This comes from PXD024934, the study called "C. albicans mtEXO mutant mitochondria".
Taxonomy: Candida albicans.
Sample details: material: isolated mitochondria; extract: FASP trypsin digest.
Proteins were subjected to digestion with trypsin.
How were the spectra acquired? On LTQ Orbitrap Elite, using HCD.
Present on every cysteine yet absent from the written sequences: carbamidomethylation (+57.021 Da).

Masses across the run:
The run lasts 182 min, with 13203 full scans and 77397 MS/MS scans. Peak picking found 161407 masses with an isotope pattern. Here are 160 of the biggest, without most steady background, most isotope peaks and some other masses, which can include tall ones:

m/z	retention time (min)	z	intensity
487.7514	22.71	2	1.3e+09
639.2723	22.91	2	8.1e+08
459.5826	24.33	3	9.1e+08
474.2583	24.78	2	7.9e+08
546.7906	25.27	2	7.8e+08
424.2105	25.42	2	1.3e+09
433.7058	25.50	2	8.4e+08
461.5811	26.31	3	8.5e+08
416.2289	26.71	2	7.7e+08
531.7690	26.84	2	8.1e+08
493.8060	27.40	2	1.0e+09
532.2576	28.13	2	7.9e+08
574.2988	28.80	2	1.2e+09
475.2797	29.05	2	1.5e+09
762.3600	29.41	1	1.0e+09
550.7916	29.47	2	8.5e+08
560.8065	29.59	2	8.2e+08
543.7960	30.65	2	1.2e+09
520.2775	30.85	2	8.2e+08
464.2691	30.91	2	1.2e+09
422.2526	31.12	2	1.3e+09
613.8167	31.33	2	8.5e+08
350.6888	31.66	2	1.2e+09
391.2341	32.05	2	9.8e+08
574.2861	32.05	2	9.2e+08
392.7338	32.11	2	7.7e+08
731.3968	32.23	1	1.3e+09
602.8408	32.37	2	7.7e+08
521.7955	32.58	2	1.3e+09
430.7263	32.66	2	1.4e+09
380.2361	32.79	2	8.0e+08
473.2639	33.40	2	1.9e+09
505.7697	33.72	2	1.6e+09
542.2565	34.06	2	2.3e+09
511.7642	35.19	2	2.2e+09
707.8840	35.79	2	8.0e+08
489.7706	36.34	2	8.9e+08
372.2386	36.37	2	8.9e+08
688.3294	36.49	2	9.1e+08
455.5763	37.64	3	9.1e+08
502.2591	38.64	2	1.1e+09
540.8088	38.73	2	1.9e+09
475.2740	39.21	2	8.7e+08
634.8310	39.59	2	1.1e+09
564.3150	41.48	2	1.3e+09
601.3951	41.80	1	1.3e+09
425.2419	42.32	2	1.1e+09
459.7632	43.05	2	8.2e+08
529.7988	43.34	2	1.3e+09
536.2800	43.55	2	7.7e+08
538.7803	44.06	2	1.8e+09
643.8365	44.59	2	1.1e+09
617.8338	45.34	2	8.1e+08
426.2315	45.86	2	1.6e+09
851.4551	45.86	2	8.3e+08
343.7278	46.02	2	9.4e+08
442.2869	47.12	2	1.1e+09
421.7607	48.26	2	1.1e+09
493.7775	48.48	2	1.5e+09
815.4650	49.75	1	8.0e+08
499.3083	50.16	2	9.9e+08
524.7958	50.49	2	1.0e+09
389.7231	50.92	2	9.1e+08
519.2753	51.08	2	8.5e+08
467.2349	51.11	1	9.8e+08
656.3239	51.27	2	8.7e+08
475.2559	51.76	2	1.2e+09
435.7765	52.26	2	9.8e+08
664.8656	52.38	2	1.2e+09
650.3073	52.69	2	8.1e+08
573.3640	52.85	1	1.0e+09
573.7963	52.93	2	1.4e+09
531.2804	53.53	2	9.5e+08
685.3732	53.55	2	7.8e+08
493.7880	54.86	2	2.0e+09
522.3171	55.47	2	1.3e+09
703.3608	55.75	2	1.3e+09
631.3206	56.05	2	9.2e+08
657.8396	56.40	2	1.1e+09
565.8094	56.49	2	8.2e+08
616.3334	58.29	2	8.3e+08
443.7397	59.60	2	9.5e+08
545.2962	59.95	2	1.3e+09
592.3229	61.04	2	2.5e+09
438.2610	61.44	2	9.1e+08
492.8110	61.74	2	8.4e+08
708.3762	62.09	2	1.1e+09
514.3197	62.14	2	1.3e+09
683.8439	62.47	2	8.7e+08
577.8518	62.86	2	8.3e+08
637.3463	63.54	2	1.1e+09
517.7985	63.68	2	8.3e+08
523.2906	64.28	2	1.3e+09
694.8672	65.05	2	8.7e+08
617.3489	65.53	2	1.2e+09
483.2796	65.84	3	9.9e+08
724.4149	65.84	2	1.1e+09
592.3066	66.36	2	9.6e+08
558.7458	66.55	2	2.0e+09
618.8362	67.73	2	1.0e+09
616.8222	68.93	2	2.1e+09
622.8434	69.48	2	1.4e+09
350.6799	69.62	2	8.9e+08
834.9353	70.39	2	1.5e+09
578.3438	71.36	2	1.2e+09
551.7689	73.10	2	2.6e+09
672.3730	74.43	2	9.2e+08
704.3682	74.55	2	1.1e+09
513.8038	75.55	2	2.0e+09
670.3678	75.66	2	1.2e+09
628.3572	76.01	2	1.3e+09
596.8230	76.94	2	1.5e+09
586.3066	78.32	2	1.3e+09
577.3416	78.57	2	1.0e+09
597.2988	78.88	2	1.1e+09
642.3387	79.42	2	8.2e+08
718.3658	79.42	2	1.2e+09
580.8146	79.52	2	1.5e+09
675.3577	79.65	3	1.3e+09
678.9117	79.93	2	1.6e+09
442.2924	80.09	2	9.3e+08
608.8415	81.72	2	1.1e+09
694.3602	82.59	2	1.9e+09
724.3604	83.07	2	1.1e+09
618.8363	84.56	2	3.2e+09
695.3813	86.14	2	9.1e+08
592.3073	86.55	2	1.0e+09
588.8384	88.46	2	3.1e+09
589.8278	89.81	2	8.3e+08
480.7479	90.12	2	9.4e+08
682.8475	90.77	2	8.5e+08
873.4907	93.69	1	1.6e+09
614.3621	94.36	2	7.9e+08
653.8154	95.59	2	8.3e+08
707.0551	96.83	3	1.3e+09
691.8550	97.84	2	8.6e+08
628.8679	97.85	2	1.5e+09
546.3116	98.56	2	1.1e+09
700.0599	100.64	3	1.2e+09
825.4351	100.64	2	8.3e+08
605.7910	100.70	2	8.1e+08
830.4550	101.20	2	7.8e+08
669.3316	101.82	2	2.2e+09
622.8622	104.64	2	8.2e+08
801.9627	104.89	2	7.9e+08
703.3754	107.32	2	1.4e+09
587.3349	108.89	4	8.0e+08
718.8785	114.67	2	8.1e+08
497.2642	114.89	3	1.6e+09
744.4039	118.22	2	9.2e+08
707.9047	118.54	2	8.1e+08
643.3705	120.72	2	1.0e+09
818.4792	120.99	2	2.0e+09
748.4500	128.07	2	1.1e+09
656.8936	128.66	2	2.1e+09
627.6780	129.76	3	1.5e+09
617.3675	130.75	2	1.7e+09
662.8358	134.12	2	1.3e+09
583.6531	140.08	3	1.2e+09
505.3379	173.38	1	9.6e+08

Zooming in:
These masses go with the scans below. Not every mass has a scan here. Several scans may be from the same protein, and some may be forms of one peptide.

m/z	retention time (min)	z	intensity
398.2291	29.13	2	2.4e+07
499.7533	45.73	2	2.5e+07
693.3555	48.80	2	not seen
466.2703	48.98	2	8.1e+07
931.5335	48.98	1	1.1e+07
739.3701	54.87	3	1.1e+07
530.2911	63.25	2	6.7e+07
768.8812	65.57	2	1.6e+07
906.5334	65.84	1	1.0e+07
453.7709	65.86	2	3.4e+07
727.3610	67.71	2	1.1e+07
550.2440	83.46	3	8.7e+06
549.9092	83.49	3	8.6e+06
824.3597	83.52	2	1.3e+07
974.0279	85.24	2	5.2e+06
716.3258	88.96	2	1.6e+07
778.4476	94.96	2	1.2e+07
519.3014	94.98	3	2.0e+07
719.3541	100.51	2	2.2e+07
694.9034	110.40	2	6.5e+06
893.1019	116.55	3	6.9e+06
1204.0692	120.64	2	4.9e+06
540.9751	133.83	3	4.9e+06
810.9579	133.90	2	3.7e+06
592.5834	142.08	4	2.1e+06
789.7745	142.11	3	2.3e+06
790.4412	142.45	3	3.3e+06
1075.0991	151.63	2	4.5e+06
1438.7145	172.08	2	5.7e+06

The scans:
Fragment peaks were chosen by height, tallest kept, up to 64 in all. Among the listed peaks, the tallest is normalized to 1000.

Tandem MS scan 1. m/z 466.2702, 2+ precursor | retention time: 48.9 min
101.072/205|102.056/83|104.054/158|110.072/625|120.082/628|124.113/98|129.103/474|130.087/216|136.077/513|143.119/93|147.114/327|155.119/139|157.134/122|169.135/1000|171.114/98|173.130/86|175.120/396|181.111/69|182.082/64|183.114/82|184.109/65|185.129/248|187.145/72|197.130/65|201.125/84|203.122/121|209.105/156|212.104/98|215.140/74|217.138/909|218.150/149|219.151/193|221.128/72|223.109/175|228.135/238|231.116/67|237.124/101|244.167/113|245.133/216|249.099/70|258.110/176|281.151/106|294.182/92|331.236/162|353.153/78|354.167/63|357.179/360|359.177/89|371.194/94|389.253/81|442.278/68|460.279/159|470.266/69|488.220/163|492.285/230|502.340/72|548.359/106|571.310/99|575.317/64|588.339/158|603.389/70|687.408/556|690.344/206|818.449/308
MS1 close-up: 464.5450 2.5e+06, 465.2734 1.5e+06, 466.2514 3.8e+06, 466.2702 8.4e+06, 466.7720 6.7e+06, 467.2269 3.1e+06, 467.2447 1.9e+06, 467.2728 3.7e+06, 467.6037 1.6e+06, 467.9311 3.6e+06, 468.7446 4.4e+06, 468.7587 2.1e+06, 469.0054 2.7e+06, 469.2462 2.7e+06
Proposed sequence: IMVQEIAK
Probability: 0.99
Source protein: Proteasome subunit alpha type (PRE8, A0A1D8PTY6)
Fragment ions: 101.072 [Q immonium] | 102.056 [E immonium] | 104.054 [M immonium] | 129.103 [y1-H2O] | 130.087 [y1-NH3] | 147.114 [y1] | 201.125 [y2-NH3] | 217.138 [a2] | 218.150 [y2] | 245.133 [b2] | 331.236 [y3] | 357.179 [int. VQE] | 359.177 [int. MVQ] | 371.194 [int. QEI] | 460.279 [y4] | 470.266 [int. VQEI] | 488.220 [int. MVQE] | 571.310 [y5-NH3] | 588.339 [y5] | 687.408 [y6] | 818.449 [y7]

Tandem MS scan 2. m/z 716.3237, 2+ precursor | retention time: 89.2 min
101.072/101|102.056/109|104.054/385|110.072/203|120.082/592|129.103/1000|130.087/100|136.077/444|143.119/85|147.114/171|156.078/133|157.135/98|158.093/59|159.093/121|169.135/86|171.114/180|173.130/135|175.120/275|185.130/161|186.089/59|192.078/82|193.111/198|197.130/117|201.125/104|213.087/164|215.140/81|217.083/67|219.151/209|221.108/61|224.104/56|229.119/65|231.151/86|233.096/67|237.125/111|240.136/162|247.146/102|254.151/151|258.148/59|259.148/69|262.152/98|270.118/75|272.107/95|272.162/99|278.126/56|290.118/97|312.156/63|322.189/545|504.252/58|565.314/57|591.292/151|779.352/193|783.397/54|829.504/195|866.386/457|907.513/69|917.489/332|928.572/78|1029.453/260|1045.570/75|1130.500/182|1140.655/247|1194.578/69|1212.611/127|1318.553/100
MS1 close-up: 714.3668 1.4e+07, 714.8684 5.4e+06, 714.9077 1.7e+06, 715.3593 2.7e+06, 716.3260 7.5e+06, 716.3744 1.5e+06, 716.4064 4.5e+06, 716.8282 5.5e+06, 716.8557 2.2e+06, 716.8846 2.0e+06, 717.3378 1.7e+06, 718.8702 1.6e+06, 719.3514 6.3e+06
Proposed sequence: IGMTYSGMGPDFR
Probability: 0.99
Source protein: Proteasome subunit alpha type (PRE8, A0A1D8PTY6)
Fragment ions: 104.054 [M immonium] | 120.082 [F immonium] | 136.077 [Y immonium] | 143.119 [a2] | 158.093 [y1-NH3] | 171.114 [b2] | 175.120 [y1] | 272.107 [int. GMT-H2O] | 290.118 [int. GMT] | 322.189 [y2] | 591.292 [y5] | 779.352 [y7] | 866.386 [y8] | 1029.453 [y9] | 1130.500 [y10] | 1318.553 [y12]

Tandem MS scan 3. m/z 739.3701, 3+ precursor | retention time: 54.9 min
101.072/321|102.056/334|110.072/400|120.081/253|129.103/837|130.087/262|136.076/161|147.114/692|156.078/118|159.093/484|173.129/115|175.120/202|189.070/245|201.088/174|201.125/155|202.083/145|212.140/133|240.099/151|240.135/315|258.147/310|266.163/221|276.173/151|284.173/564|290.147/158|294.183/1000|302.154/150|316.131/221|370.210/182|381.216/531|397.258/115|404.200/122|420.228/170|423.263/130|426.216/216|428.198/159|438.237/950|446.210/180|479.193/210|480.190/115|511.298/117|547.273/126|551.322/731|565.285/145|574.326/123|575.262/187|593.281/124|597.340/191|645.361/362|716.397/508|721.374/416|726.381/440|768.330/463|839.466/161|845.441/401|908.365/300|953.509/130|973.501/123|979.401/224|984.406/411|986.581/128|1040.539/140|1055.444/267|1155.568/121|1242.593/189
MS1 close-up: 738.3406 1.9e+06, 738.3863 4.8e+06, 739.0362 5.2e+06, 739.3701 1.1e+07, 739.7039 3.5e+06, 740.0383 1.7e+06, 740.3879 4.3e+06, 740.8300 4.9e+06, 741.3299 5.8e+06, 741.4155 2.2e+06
Proposed sequence: no peptide assigned

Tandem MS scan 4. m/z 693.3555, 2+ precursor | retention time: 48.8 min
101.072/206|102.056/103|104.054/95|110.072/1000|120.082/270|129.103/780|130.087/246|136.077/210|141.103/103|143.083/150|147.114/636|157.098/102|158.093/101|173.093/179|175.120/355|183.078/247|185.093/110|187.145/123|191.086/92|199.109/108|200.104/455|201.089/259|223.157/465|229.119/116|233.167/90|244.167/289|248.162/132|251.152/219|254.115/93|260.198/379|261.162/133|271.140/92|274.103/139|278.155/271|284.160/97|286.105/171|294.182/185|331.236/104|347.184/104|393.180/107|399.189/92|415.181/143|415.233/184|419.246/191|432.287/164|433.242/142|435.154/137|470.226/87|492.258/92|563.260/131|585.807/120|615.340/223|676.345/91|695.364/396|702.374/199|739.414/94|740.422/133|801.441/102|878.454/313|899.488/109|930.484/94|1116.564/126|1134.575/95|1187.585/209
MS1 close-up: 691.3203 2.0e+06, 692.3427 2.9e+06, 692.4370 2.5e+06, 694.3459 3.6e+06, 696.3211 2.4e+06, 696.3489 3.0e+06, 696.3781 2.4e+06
Proposed sequence: no reliable match

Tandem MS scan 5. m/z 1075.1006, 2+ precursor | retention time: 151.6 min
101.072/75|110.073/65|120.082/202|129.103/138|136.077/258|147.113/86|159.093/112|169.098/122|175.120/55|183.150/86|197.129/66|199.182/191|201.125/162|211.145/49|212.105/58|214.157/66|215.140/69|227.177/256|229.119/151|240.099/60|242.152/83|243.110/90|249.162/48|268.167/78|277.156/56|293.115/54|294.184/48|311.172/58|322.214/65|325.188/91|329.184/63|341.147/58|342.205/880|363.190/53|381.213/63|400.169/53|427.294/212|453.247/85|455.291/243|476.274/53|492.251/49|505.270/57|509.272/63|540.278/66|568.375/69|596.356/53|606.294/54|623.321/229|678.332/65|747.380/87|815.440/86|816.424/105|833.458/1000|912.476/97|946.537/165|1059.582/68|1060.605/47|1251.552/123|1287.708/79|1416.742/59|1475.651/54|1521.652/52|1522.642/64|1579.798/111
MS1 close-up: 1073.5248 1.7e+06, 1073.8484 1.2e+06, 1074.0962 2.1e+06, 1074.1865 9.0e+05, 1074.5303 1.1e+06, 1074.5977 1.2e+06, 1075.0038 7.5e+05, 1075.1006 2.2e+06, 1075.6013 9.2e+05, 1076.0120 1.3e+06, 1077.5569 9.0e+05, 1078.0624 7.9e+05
Proposed sequence: ILDIIYENNLLPINQSFK as its M+2 isotope
Probability: 0.99
Source protein: Sorting nexin MVP1 (MVP1, Q3MPQ4)
Fragment ions: 101.072 [Q immonium] | 120.082 [F immonium] | 129.103 [y1-H2O] | 136.077 [Y immonium] | 147.113 [y1] | 183.150 [int. LP-CO] | 199.182 [a2] | 201.125 [int. LD-CO] | 211.145 [int. LP] | 227.177 [b2] | 229.119 [int. LD] | 243.110 [int. NQ] | 277.156 [y2-NH3] | 293.115 [int. YE] | 294.184 [y2] | 325.188 [int. PIN] | 342.205 [b3] | 381.213 [y3] | 427.294 [a4] | 453.247 [int. PINQ] | 455.291 [b4] | 492.251 [y4-NH3] | 505.270 [int. DIIY] | 509.272 [y4] | 540.278 [int. PINQS] | 568.375 [b5] | 606.294 [y5-NH3] | 623.321 [y5] | 815.440 [y7-H2O] | 816.424 [y7-NH3] | 833.458 [y7] | 946.537 [y8] | 1287.708 [y11] | 1416.742 [y12] | 1579.798 [y13]

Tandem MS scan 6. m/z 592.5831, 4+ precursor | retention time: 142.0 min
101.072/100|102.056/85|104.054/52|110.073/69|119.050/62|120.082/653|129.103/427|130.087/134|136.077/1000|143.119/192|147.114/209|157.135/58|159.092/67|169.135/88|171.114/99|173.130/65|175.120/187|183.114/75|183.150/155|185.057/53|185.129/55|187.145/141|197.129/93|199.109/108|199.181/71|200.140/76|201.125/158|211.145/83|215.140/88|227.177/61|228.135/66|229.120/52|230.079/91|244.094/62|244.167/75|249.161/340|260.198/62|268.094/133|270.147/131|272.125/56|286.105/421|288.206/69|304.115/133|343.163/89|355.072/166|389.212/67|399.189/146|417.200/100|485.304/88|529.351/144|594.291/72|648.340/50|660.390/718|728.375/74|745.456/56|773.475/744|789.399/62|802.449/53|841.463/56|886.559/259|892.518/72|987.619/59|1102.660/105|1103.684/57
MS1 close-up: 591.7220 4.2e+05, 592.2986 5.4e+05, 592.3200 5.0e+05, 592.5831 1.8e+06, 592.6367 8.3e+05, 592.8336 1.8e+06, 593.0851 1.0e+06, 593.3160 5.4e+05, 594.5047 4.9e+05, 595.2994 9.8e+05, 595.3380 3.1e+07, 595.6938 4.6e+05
Proposed sequence: YINDIKDQFKPLFSGIDLIK
Probability: 0.90
Source protein: Sorting nexin MVP1 (MVP1, Q3MPQ4)
Fragment ions: 101.072 [Q immonium] | 120.082 [F immonium] | 129.103 [y1-H2O] | 130.087 [y1-NH3] | 136.077 [Y immonium] | 147.114 [y1] | 187.145 [y3++] | 249.161 [a2] | 260.198 [y2] | 343.163 [int. IND] | 745.456 [y7] | 802.449 [y14-NH3++] | 892.518 [y8] | 1102.660 [y10]

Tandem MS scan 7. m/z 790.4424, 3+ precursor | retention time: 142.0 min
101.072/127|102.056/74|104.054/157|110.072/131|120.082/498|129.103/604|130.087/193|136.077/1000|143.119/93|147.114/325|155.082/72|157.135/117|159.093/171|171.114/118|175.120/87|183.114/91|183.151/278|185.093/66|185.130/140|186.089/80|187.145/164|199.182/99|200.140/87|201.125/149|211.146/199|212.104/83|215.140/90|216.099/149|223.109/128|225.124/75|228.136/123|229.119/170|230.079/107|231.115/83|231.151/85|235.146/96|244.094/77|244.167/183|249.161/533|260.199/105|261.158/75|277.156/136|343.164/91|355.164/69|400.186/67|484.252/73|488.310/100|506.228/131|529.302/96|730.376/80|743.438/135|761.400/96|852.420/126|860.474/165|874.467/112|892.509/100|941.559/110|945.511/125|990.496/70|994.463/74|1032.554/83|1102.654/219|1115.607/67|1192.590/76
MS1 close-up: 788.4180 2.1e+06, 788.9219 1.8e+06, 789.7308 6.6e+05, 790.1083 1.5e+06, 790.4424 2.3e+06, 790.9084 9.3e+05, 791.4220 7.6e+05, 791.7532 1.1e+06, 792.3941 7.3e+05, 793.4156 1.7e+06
Proposed sequence: YINDIKDQFKPLFSGIDLIK as its M+2 isotope
Probability: 0.90
Source protein: Sorting nexin MVP1 (MVP1, Q3MPQ4)
Fragment ions: 101.072 [Q immonium] | 120.082 [F immonium] | 129.103 [y1-H2O] | 130.087 [y1-NH3] | 136.077 [Y immonium] | 147.114 [y1] | 187.145 [y3++] | 249.161 [a2] | 260.199 [y2] | 277.156 [b2] | 343.164 [int. IND] | 488.310 [y4] | 506.228 [b4] | 730.376 [b6-NH3] | 892.509 [y8] | 990.496 [b8] | 1102.654 [y10]

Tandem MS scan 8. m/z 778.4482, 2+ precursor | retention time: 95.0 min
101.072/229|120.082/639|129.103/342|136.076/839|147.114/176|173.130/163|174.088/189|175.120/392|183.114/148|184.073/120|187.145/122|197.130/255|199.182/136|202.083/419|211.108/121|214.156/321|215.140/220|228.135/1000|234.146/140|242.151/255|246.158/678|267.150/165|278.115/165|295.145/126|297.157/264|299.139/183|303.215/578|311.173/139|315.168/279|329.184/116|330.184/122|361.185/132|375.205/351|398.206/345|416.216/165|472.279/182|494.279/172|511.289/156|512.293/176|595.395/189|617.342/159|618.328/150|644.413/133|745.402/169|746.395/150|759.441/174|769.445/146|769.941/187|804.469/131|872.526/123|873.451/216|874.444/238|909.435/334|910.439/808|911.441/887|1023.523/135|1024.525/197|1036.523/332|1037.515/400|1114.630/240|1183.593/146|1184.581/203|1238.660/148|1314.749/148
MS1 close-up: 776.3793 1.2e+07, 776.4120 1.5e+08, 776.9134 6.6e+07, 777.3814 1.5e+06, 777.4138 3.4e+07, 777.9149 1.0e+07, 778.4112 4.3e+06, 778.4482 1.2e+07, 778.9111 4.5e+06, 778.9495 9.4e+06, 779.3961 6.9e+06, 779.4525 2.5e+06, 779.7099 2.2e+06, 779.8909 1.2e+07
Proposed sequence: QLSINQIDLLDKR
Probability: 0.99
Source protein: Sorting nexin MVP1 (MVP1, Q3MPQ4)
Fragment ions: 101.072 [a1] | 175.120 [y1] | 214.156 [a2] | 242.151 [b2] | 303.215 [y2] | 311.173 [b3-H2O] | 329.184 [b3] | 644.413 [y5] | 759.441 [y6] | 769.445 [precursor-H2O++] | 769.941 [precursor-NH3++] | 872.526 [y7] | 1114.630 [y9] | 1314.749 [y11]
Another precursor seems to contribute: LNFFYQQSAVNAR [z=2] - 228.135 [b2] | 246.158 [y2] | 375.205 [b3] | 617.342 [y6] | 745.402 [y7] | 1036.523 [y9] | 1183.593 [y10]

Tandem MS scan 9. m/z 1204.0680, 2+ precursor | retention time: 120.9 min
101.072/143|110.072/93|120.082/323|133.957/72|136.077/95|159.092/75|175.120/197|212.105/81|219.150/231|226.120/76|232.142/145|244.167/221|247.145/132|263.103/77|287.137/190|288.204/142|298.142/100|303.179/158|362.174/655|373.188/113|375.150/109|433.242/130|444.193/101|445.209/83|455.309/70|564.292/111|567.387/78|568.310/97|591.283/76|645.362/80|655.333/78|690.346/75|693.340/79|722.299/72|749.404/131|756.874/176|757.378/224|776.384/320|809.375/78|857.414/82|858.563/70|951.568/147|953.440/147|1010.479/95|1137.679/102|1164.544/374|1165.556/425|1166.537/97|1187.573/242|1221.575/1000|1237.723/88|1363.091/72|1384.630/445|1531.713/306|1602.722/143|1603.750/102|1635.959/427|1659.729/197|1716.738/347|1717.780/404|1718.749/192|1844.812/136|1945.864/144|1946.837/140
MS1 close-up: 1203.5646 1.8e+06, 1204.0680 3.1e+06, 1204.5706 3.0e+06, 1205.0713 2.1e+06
Proposed sequence: VFDVTQGGAFYGPGGPYENFAGR as its M+1 isotope
Probability: 0.99
Source protein: Dap1p (DAP1, Q5A6R5)
Fragment ions: 101.072 [Q immonium] | 120.082 [F immonium] | 136.077 [Y immonium] | 175.120 [y1] | 212.105 [int. GPG] | 219.150 [a2] | 232.142 [y2] | 247.145 [b2] | 263.103 [int. FD] | 287.137 [int. TQG] | 303.179 [y3] | 362.174 [b3] | 564.292 [y5] | 690.346 [b6] | 693.340 [y6] | 857.414 [b9-H2O] | 953.440 [y8] | 1010.479 [y9] | 1164.544 [y11] | 1165.556 [y11 13C] | 1221.575 [y12] | 1384.630 [y13] | 1531.713 [y14] | 1602.722 [y15] | 1659.729 [y16] | 1844.812 [y18] | 1945.864 [y19]

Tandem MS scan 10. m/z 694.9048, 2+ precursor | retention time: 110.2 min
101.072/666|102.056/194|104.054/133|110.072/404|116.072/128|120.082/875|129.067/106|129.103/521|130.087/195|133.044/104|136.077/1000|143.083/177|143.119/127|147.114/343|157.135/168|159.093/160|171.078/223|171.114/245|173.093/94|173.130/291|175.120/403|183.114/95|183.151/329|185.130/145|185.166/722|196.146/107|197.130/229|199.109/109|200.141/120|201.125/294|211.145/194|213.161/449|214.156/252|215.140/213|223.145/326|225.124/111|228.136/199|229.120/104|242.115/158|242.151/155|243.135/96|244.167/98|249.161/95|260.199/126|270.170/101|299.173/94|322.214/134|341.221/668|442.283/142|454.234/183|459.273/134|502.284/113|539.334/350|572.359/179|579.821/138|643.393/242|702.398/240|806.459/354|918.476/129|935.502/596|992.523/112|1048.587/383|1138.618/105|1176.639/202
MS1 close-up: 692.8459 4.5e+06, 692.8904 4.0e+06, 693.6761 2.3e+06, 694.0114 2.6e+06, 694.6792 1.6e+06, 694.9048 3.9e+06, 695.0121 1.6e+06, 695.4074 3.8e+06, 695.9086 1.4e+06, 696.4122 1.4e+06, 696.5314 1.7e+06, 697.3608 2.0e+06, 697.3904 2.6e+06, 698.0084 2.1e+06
Proposed sequence: LVQIEYALNAVR
Probability: 0.99
Source protein: Proteasome subunit alpha type (PRE8, A0A1D8PTY6)
Fragment ions: 101.072 [Q immonium] | 102.056 [E immonium] | 136.077 [Y immonium] | 175.120 [y1] | 185.166 [a2] | 213.161 [b2] | 299.173 [int. ALN] | 341.221 [b3] | 459.273 [y4] | 572.359 [y5] | 579.821 [y10-H2O++] | 643.393 [y6] | 806.459 [y7] | 918.476 [y8-NH3] | 935.502 [y8] | 1048.587 [y9] | 1176.639 [y10]

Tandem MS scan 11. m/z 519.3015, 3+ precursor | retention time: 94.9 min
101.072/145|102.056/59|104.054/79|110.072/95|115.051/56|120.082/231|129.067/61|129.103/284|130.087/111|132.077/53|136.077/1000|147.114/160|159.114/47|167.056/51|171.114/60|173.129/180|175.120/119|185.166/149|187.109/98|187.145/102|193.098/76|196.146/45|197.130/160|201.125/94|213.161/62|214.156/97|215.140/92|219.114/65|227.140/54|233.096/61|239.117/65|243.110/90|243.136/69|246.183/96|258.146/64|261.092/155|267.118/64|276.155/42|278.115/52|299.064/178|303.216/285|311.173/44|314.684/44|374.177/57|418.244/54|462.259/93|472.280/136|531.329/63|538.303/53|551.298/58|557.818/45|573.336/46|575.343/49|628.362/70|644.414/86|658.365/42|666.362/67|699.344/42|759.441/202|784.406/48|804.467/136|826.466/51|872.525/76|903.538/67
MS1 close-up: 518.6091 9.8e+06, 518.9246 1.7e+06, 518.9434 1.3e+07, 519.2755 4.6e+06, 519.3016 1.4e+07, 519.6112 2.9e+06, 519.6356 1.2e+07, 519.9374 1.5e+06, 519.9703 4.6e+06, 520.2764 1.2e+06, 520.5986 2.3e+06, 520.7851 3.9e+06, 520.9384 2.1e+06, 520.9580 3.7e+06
Same neutral mass as scan 8, in a different charge state and at about the same time. The peaks in common include that scan's y1, y2, y5, y6 and y7.
Proposed sequence: QLSINQIDLLDKR
Probability: 0.99
Source protein: Sorting nexin MVP1 (MVP1, Q3MPQ4)
Fragment ions: 101.072 [a1] | 175.120 [y1] | 214.156 [a2] | 303.216 [y2] | 311.173 [b3-H2O] | 418.244 [y3] | 531.329 [y4] | 538.303 [b5-H2O] | 557.818 [y9++] | 644.414 [y5] | 666.362 [b6-H2O] | 759.441 [y6] | 872.525 [y7]
Another precursor seems to contribute: GGYMELVGFKPEVK [z=3] - 115.051 [b2] | 147.114 [y1] | 246.183 [y2] | 278.115 [b3] | 472.280 [y4] | 804.467 [y7] | 903.538 [y8]

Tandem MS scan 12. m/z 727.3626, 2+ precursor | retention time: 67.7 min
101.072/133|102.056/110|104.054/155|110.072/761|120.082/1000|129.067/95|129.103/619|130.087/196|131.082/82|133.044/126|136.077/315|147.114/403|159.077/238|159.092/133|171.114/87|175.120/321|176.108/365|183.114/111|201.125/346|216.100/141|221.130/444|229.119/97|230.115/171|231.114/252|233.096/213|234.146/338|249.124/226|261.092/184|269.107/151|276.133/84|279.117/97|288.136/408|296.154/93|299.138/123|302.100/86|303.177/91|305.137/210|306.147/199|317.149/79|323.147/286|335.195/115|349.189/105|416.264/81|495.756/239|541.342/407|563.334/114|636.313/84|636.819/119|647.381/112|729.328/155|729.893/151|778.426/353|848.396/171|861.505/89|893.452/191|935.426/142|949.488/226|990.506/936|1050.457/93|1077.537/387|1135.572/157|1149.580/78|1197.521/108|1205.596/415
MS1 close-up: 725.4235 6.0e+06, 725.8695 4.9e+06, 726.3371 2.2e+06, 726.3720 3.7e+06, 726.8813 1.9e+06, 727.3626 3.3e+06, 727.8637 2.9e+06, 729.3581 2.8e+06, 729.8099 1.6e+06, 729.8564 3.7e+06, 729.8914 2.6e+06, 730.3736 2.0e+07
Proposed sequence: FTGASPDSQFLQR
Probability: 0.99
Source protein: Sorting nexin MVP1 (MVP1, Q3MPQ4)
Fragment ions: 101.072 [Q immonium] | 120.082 [F immonium] | 175.120 [y1] | 216.100 [int. GAS] | 221.130 [a2] | 230.115 [int. TGA] | 231.114 [b2-H2O] | 249.124 [b2] | 288.136 [b3-H2O] | 303.177 [y2] | 306.147 [b3] | 317.149 [int. TGAS] | 416.264 [y3] | 495.756 [y8++] | 563.334 [y4] | 778.426 [y6] | 893.452 [y7] | 990.506 [y8] | 1077.537 [y9] | 1205.596 [y11]

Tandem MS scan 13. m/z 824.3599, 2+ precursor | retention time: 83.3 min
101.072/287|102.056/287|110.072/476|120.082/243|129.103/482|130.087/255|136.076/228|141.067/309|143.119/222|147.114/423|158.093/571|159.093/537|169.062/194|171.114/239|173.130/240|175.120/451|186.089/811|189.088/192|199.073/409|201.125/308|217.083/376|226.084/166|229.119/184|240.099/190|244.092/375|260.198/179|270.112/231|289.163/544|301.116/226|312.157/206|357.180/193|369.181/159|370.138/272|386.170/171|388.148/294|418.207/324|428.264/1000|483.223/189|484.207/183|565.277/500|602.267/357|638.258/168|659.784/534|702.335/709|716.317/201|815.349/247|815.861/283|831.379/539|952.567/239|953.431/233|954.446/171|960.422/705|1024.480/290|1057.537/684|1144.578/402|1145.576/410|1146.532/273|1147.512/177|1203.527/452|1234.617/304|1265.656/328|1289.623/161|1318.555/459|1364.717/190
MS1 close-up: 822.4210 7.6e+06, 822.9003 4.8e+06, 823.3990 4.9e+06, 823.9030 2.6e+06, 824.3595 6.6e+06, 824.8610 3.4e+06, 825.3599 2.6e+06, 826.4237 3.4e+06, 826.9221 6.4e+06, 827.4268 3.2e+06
Proposed sequence: ESLDGWEEHFENR
Probability: 0.99
Source protein: Dap1p (DAP1, Q5A6R5)
Fragment ions: 102.056 [a1] | 110.072 [H immonium] | 120.082 [F immonium] | 158.093 [y1-NH3] | 159.093 [W immonium] | 173.130 [int. SL-CO] | 175.120 [y1] | 189.088 [a2] | 199.073 [b2-H2O] | 201.125 [int. SL] | 217.083 [b2] | 229.119 [int. LD] | 289.163 [y2] | 312.157 [b3-H2O] | 418.207 [y3] | 484.207 [b5-H2O] | 565.277 [y4] | 602.267 [y9++] | 659.784 [y10++] | 702.335 [y5] | 716.317 [y11++] | 815.349 [precursor-H2O++] | 831.379 [y6] | 960.422 [y7] | 1203.527 [y9] | 1318.555 [y10]
Another precursor seems to contribute: NADSLSPQEQEWLK [z=2] - 147.114 [y1] | 186.089 [b2] | 260.198 [y2] | 301.116 [b3] | 388.148 [b4] | 1057.537 [y8] | 1144.578 [y9]

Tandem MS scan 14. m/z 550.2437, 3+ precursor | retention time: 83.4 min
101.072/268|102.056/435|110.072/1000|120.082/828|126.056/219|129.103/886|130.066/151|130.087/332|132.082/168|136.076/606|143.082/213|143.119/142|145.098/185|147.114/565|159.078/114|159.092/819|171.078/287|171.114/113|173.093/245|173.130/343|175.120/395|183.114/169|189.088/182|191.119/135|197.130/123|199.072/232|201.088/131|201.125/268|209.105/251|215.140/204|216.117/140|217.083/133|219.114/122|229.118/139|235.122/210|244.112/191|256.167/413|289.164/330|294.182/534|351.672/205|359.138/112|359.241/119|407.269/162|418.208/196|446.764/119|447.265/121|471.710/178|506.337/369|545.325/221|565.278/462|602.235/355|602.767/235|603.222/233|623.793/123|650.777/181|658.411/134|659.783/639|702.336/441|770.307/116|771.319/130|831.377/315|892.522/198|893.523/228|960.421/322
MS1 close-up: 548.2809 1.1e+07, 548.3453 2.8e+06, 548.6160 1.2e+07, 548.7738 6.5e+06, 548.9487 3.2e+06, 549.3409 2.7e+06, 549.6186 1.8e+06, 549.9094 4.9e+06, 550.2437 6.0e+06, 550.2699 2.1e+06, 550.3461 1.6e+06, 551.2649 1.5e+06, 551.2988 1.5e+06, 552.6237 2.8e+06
Proposed sequence: ESLDGWEEHFENR as its M+1 isotope
Probability: 0.99
Source protein: Dap1p (DAP1, Q5A6R5)
Fragment ions: 102.056 [a1] | 110.072 [H immonium] | 120.082 [F immonium] | 159.092 [W immonium] | 173.130 [int. SL-CO] | 175.120 [y1] | 183.114 [int. SL-H2O] | 189.088 [a2] | 199.072 [b2-H2O] | 201.125 [int. SL] | 216.117 [int. GW-CO] | 217.083 [b2] | 229.118 [int. LD] | 244.112 [int. GW] | 289.164 [y2] | 351.672 [y5++] | 359.138 [int. DGW] | 418.208 [y3] | 471.710 [y7-H2O++] | 565.278 [y4] | 650.777 [y10-H2O++] | 659.783 [y10++] | 702.336 [y5] | 831.377 [y6] | 960.421 [y7]

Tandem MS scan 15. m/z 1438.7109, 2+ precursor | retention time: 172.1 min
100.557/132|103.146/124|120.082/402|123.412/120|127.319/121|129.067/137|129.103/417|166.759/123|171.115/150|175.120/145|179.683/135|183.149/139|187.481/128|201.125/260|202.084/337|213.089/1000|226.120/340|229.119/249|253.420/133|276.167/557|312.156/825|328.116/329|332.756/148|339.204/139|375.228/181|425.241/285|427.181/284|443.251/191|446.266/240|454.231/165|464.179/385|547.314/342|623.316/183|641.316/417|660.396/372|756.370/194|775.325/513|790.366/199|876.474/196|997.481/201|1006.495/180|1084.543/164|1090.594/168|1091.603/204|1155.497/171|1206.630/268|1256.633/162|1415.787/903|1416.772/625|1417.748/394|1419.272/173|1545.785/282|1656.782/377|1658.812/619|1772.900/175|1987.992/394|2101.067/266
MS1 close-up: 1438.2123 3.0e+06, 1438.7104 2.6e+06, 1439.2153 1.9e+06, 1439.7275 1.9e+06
Proposed sequence: NSFDPDVLTDINEPIDTLTDLTAVEK as its M+1 isotope
Probability: 0.80
Alternatives: NSFDPDVLTDIN[Deamidated]EPIDTLTDLTAVEK (prob. 0.10)
Either deamidation, or the instrument picked a heavier isotope.
Source protein: Dap1p (DAP1, Q5A6R5)
Fragment ions (top candidate): 120.082 [F immonium] | 129.103 [y1-H2O] | 202.084 [b2] | 312.156 [int. PDV] | 328.116 [int. DPD] | 375.228 [y3] | 425.241 [int. PDVL] | 443.251 [int. LTDI] | 446.266 [y4] | 454.231 [int. INEP] | 464.179 [b4] | 547.314 [y5] | 641.316 [int. PDVLTD] | 660.396 [y6] | 775.325 [b7] | 876.474 [y8] | 1090.594 [y10] | 1091.603 [y20-H2O++] | 1206.630 [y22++] | 1415.787 [y13] | 1987.992 [y18] | 2101.067 [y19]

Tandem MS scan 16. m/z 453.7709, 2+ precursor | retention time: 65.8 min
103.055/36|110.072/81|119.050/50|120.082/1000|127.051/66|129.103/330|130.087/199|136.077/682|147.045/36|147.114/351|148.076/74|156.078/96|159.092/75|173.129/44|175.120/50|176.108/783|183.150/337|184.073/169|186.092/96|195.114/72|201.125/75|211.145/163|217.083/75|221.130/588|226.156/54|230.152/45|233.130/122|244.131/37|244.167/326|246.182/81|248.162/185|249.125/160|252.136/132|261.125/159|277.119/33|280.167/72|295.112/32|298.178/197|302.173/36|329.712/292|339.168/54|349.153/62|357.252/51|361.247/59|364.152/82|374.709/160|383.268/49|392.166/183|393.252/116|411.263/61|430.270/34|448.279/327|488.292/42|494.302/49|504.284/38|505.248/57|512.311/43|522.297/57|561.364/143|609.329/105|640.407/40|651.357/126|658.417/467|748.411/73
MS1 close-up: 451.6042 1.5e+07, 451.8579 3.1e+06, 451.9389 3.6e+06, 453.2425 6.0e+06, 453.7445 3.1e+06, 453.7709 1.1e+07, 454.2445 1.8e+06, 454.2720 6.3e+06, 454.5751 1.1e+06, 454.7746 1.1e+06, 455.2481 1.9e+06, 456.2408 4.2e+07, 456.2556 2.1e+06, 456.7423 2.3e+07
Proposed sequence: FTPISLTK
Probability: 0.99
Source protein: Dap1p (DAP1, Q5A6R5)
Fragment ions: 120.082 [F immonium] | 129.103 [y1-H2O] | 130.087 [y1-NH3] | 147.114 [y1] | 221.130 [a2] | 230.152 [y2-H2O] | 248.162 [y2] | 249.125 [b2] | 280.167 [int. PIS-H2O] | 298.178 [int. PIS] | 302.173 [int. SLT] | 329.712 [y6++] | 361.247 [y3] | 411.263 [int. PISL] | 430.270 [y4-H2O] | 448.279 [y4] | 512.311 [int. PISLT] | 561.364 [y5] | 640.407 [y6-H2O] | 658.417 [y6]

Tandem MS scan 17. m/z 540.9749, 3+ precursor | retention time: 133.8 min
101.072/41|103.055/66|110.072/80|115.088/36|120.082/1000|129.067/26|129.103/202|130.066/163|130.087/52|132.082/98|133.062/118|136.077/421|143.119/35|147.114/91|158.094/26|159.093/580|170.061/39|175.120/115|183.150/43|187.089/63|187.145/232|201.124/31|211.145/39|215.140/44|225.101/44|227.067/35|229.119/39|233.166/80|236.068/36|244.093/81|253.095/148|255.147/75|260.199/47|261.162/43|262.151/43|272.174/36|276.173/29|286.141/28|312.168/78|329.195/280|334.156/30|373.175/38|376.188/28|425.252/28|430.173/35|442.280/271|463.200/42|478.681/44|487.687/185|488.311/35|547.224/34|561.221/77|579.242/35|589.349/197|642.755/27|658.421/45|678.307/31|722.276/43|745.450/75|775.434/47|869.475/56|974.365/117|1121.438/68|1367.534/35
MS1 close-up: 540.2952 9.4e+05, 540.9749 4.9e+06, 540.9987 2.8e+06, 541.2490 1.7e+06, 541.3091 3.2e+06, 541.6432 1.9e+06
Compared with scan 6, this peptide measures about 746.40 Da lighter. The peaks in common include scan 6's y1, y2, y3++ and y7.
Proposed sequence: DQFKPLFSGIDLIK
Probability: 0.99
Source protein: Sorting nexin MVP1 (MVP1, Q3MPQ4)
Fragment ions: 101.072 [Q immonium] | 120.082 [F immonium] | 129.103 [y1-H2O] | 130.087 [y1-NH3] | 147.114 [y1] | 187.145 [y3++] | 227.067 [b2-NH3] | 244.093 [b2] | 260.199 [y2] | 286.141 [int. GID] | 373.175 [int. SGID] | 488.311 [y4] | 658.421 [y6] | 745.450 [y7]
Another precursor seems to contribute: DHYDRGDDFYTWFLGPR [z=4] - 175.120 [y1] | 253.095 [b2] | 272.174 [y2] | 329.195 [y3] | 442.280 [y4] | 589.349 [y5] | 775.434 [y6] | 974.365 [b8] | 1121.438 [b9]

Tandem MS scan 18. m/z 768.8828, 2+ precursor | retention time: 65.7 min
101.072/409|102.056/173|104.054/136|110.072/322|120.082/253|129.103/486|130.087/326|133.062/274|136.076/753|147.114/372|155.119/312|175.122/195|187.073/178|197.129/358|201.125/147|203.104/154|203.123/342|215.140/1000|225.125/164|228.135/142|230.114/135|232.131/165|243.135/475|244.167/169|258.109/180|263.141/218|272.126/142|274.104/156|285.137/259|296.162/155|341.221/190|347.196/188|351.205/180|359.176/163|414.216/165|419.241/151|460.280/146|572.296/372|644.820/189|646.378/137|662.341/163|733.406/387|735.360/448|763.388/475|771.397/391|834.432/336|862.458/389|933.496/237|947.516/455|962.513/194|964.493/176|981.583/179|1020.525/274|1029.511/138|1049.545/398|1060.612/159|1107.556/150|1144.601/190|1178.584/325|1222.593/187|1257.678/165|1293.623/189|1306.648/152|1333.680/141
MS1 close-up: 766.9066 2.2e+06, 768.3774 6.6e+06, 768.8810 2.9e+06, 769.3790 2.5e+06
Proposed sequence: VMQESTQSGGIRPF
Probability: 0.99
Source protein: Proteasome subunit alpha type (PRE8, A0A1D8PTY6)
Fragment ions: 101.072 [Q immonium] | 102.056 [E immonium] | 104.054 [M immonium] | 120.082 [F immonium] | 203.123 [a2] | 263.141 [y2] | 359.176 [b3] | 419.241 [y3] | 644.820 [y12-H2O++] | 646.378 [y6] | 733.406 [y7] | 962.513 [y9] | 1049.545 [y10] | 1178.584 [y11] | 1306.648 [y12]

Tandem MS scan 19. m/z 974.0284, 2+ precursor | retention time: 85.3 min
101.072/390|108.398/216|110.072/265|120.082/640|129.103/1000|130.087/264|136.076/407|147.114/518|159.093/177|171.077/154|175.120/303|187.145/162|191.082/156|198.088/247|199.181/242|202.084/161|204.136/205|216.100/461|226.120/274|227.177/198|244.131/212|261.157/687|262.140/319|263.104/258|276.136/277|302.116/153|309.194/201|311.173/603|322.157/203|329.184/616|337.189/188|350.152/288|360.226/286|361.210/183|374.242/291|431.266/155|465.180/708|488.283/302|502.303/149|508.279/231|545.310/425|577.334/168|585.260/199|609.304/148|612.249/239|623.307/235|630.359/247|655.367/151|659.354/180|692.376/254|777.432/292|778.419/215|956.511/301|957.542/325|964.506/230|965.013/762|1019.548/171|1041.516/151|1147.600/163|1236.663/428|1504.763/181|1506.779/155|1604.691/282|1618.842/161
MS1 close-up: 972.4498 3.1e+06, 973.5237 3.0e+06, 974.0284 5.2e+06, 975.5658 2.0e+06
Proposed sequence: QSIINDKQEIFQQLNK as its M+1 isotope
Probability: 0.98
Source protein: Sorting nexin MVP1 (MVP1, Q3MPQ4)
Fragment ions: 101.072 [a1] | 120.082 [F immonium] | 129.103 [y1-H2O] | 130.087 [y1-NH3] | 147.114 [y1] | 198.088 [b2-H2O] | 216.100 [b2] | 244.131 [y2-NH3] | 261.157 [y2] | 311.173 [b3-H2O] | 329.184 [b3] | 374.242 [y3] | 502.303 [y4] | 630.359 [y5] | 777.432 [y6] | 965.013 [precursor-NH3++] | 1019.548 [y8]

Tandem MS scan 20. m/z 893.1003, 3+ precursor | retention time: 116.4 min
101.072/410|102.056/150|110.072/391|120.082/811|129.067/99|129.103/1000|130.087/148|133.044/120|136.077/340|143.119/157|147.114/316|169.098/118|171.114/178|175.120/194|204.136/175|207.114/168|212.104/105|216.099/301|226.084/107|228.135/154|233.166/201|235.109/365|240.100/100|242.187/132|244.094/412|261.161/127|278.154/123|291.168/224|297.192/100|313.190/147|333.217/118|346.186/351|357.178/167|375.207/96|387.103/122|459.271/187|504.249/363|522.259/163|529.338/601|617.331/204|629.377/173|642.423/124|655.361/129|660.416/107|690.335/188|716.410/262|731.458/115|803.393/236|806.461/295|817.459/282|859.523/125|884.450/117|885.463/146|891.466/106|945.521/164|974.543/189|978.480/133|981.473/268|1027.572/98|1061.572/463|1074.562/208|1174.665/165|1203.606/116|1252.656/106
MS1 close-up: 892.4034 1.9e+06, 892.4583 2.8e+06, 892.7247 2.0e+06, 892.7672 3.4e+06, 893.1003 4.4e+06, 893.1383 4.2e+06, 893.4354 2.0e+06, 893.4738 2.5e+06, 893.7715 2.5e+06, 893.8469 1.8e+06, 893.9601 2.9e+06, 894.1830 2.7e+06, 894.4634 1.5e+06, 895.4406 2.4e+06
Proposed sequence: FINEIINEENEQEEQTSGLLGNR as its M+1 isotope
Probability: 0.80
Alternatives: FINEIINEEN[Deamidated]EQEEQTSGLLGNR (prob. 0.05); FINEIIN[Deamidated]EENEQEEQTSGLLGNR (prob. 0.05)
Either deamidation, or the instrument picked a heavier isotope.
Source protein: Sorting nexin MVP1 (MVP1, Q3MPQ4)
Fragment ions (top candidate): 101.072 [Q immonium] | 102.056 [E immonium] | 120.082 [F immonium] | 175.120 [y1] | 233.166 [a2] | 261.161 [b2] | 346.186 [y3] | 357.178 [int. INE] | 375.207 [b3] | 459.271 [y4] | 504.249 [b4] | 617.331 [b5] | 629.377 [y6] | 716.410 [y7] | 817.459 [y8] | 945.521 [y9] | 1074.562 [y10] | 1203.606 [y11]

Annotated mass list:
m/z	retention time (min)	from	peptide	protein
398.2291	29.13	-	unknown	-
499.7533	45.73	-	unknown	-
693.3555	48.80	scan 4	unknown	-
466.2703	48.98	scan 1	IMVQEIAK	PRE8
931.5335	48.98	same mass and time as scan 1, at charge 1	IMVQEIAK	PRE8
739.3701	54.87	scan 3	unknown	-
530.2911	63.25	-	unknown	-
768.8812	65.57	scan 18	VMQESTQSGGIRPF	PRE8
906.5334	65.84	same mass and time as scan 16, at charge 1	FTPISLTK	DAP1
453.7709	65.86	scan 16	FTPISLTK	DAP1
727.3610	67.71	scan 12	FTGASPDSQFLQR	MVP1
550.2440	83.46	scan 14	ESLDGWEEHFENR as its M+1 isotope	DAP1
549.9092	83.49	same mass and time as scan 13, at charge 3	ESLDGWEEHFENR	DAP1
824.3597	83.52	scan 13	ESLDGWEEHFENR	DAP1
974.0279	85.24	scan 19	QSIINDKQEIFQQLNK as its M+1 isotope	MVP1
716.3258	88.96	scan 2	IGMTYSGMGPDFR	PRE8
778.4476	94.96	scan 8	QLSINQIDLLDKR	MVP1
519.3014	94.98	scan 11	QLSINQIDLLDKR	MVP1
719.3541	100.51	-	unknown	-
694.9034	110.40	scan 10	LVQIEYALNAVR	PRE8
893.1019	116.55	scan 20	FINEIINEENEQEEQTSGLLGNR as its M+1 isotope (uncertain)	MVP1
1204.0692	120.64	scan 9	VFDVTQGGAFYGPGGPYENFAGR as its M+1 isotope	DAP1
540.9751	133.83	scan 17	DQFKPLFSGIDLIK	MVP1
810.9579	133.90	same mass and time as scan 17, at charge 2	DQFKPLFSGIDLIK	MVP1
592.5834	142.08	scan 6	YINDIKDQFKPLFSGIDLIK	MVP1
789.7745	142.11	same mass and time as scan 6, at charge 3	YINDIKDQFKPLFSGIDLIK	MVP1
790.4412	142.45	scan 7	YINDIKDQFKPLFSGIDLIK as its M+2 isotope	MVP1
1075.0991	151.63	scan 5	ILDIIYENNLLPINQSFK as its M+2 isotope	MVP1
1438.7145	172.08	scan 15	NSFDPDVLTDINEPIDTLTDLTAVEK as its M+1 isotope (uncertain)	DAP1

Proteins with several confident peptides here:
- Scans 1, 2, 10 and 18: 4 peptides of Proteasome subunit alpha type (PRE8, A0A1D8PTY6). These scans cover residues 18-29, 71-83 and 109-130 of its 251 residues.
- Scans 5, 6, 7, 8, 11, 12, 17, 19 and 20: 7 peptides of Sorting nexin MVP1 (MVP1, Q3MPQ4). These scans cover residues 140-157, 195-217, 312-331, 397-409, 630-642 and 670-685 of its 744 residues.
- Scans 9, 13, 14, 15 and 16: 4 peptides of Dap1p (DAP1, Q5A6R5). These scans cover residues 45-52, 69-91 and 100-138 of its 155 residues.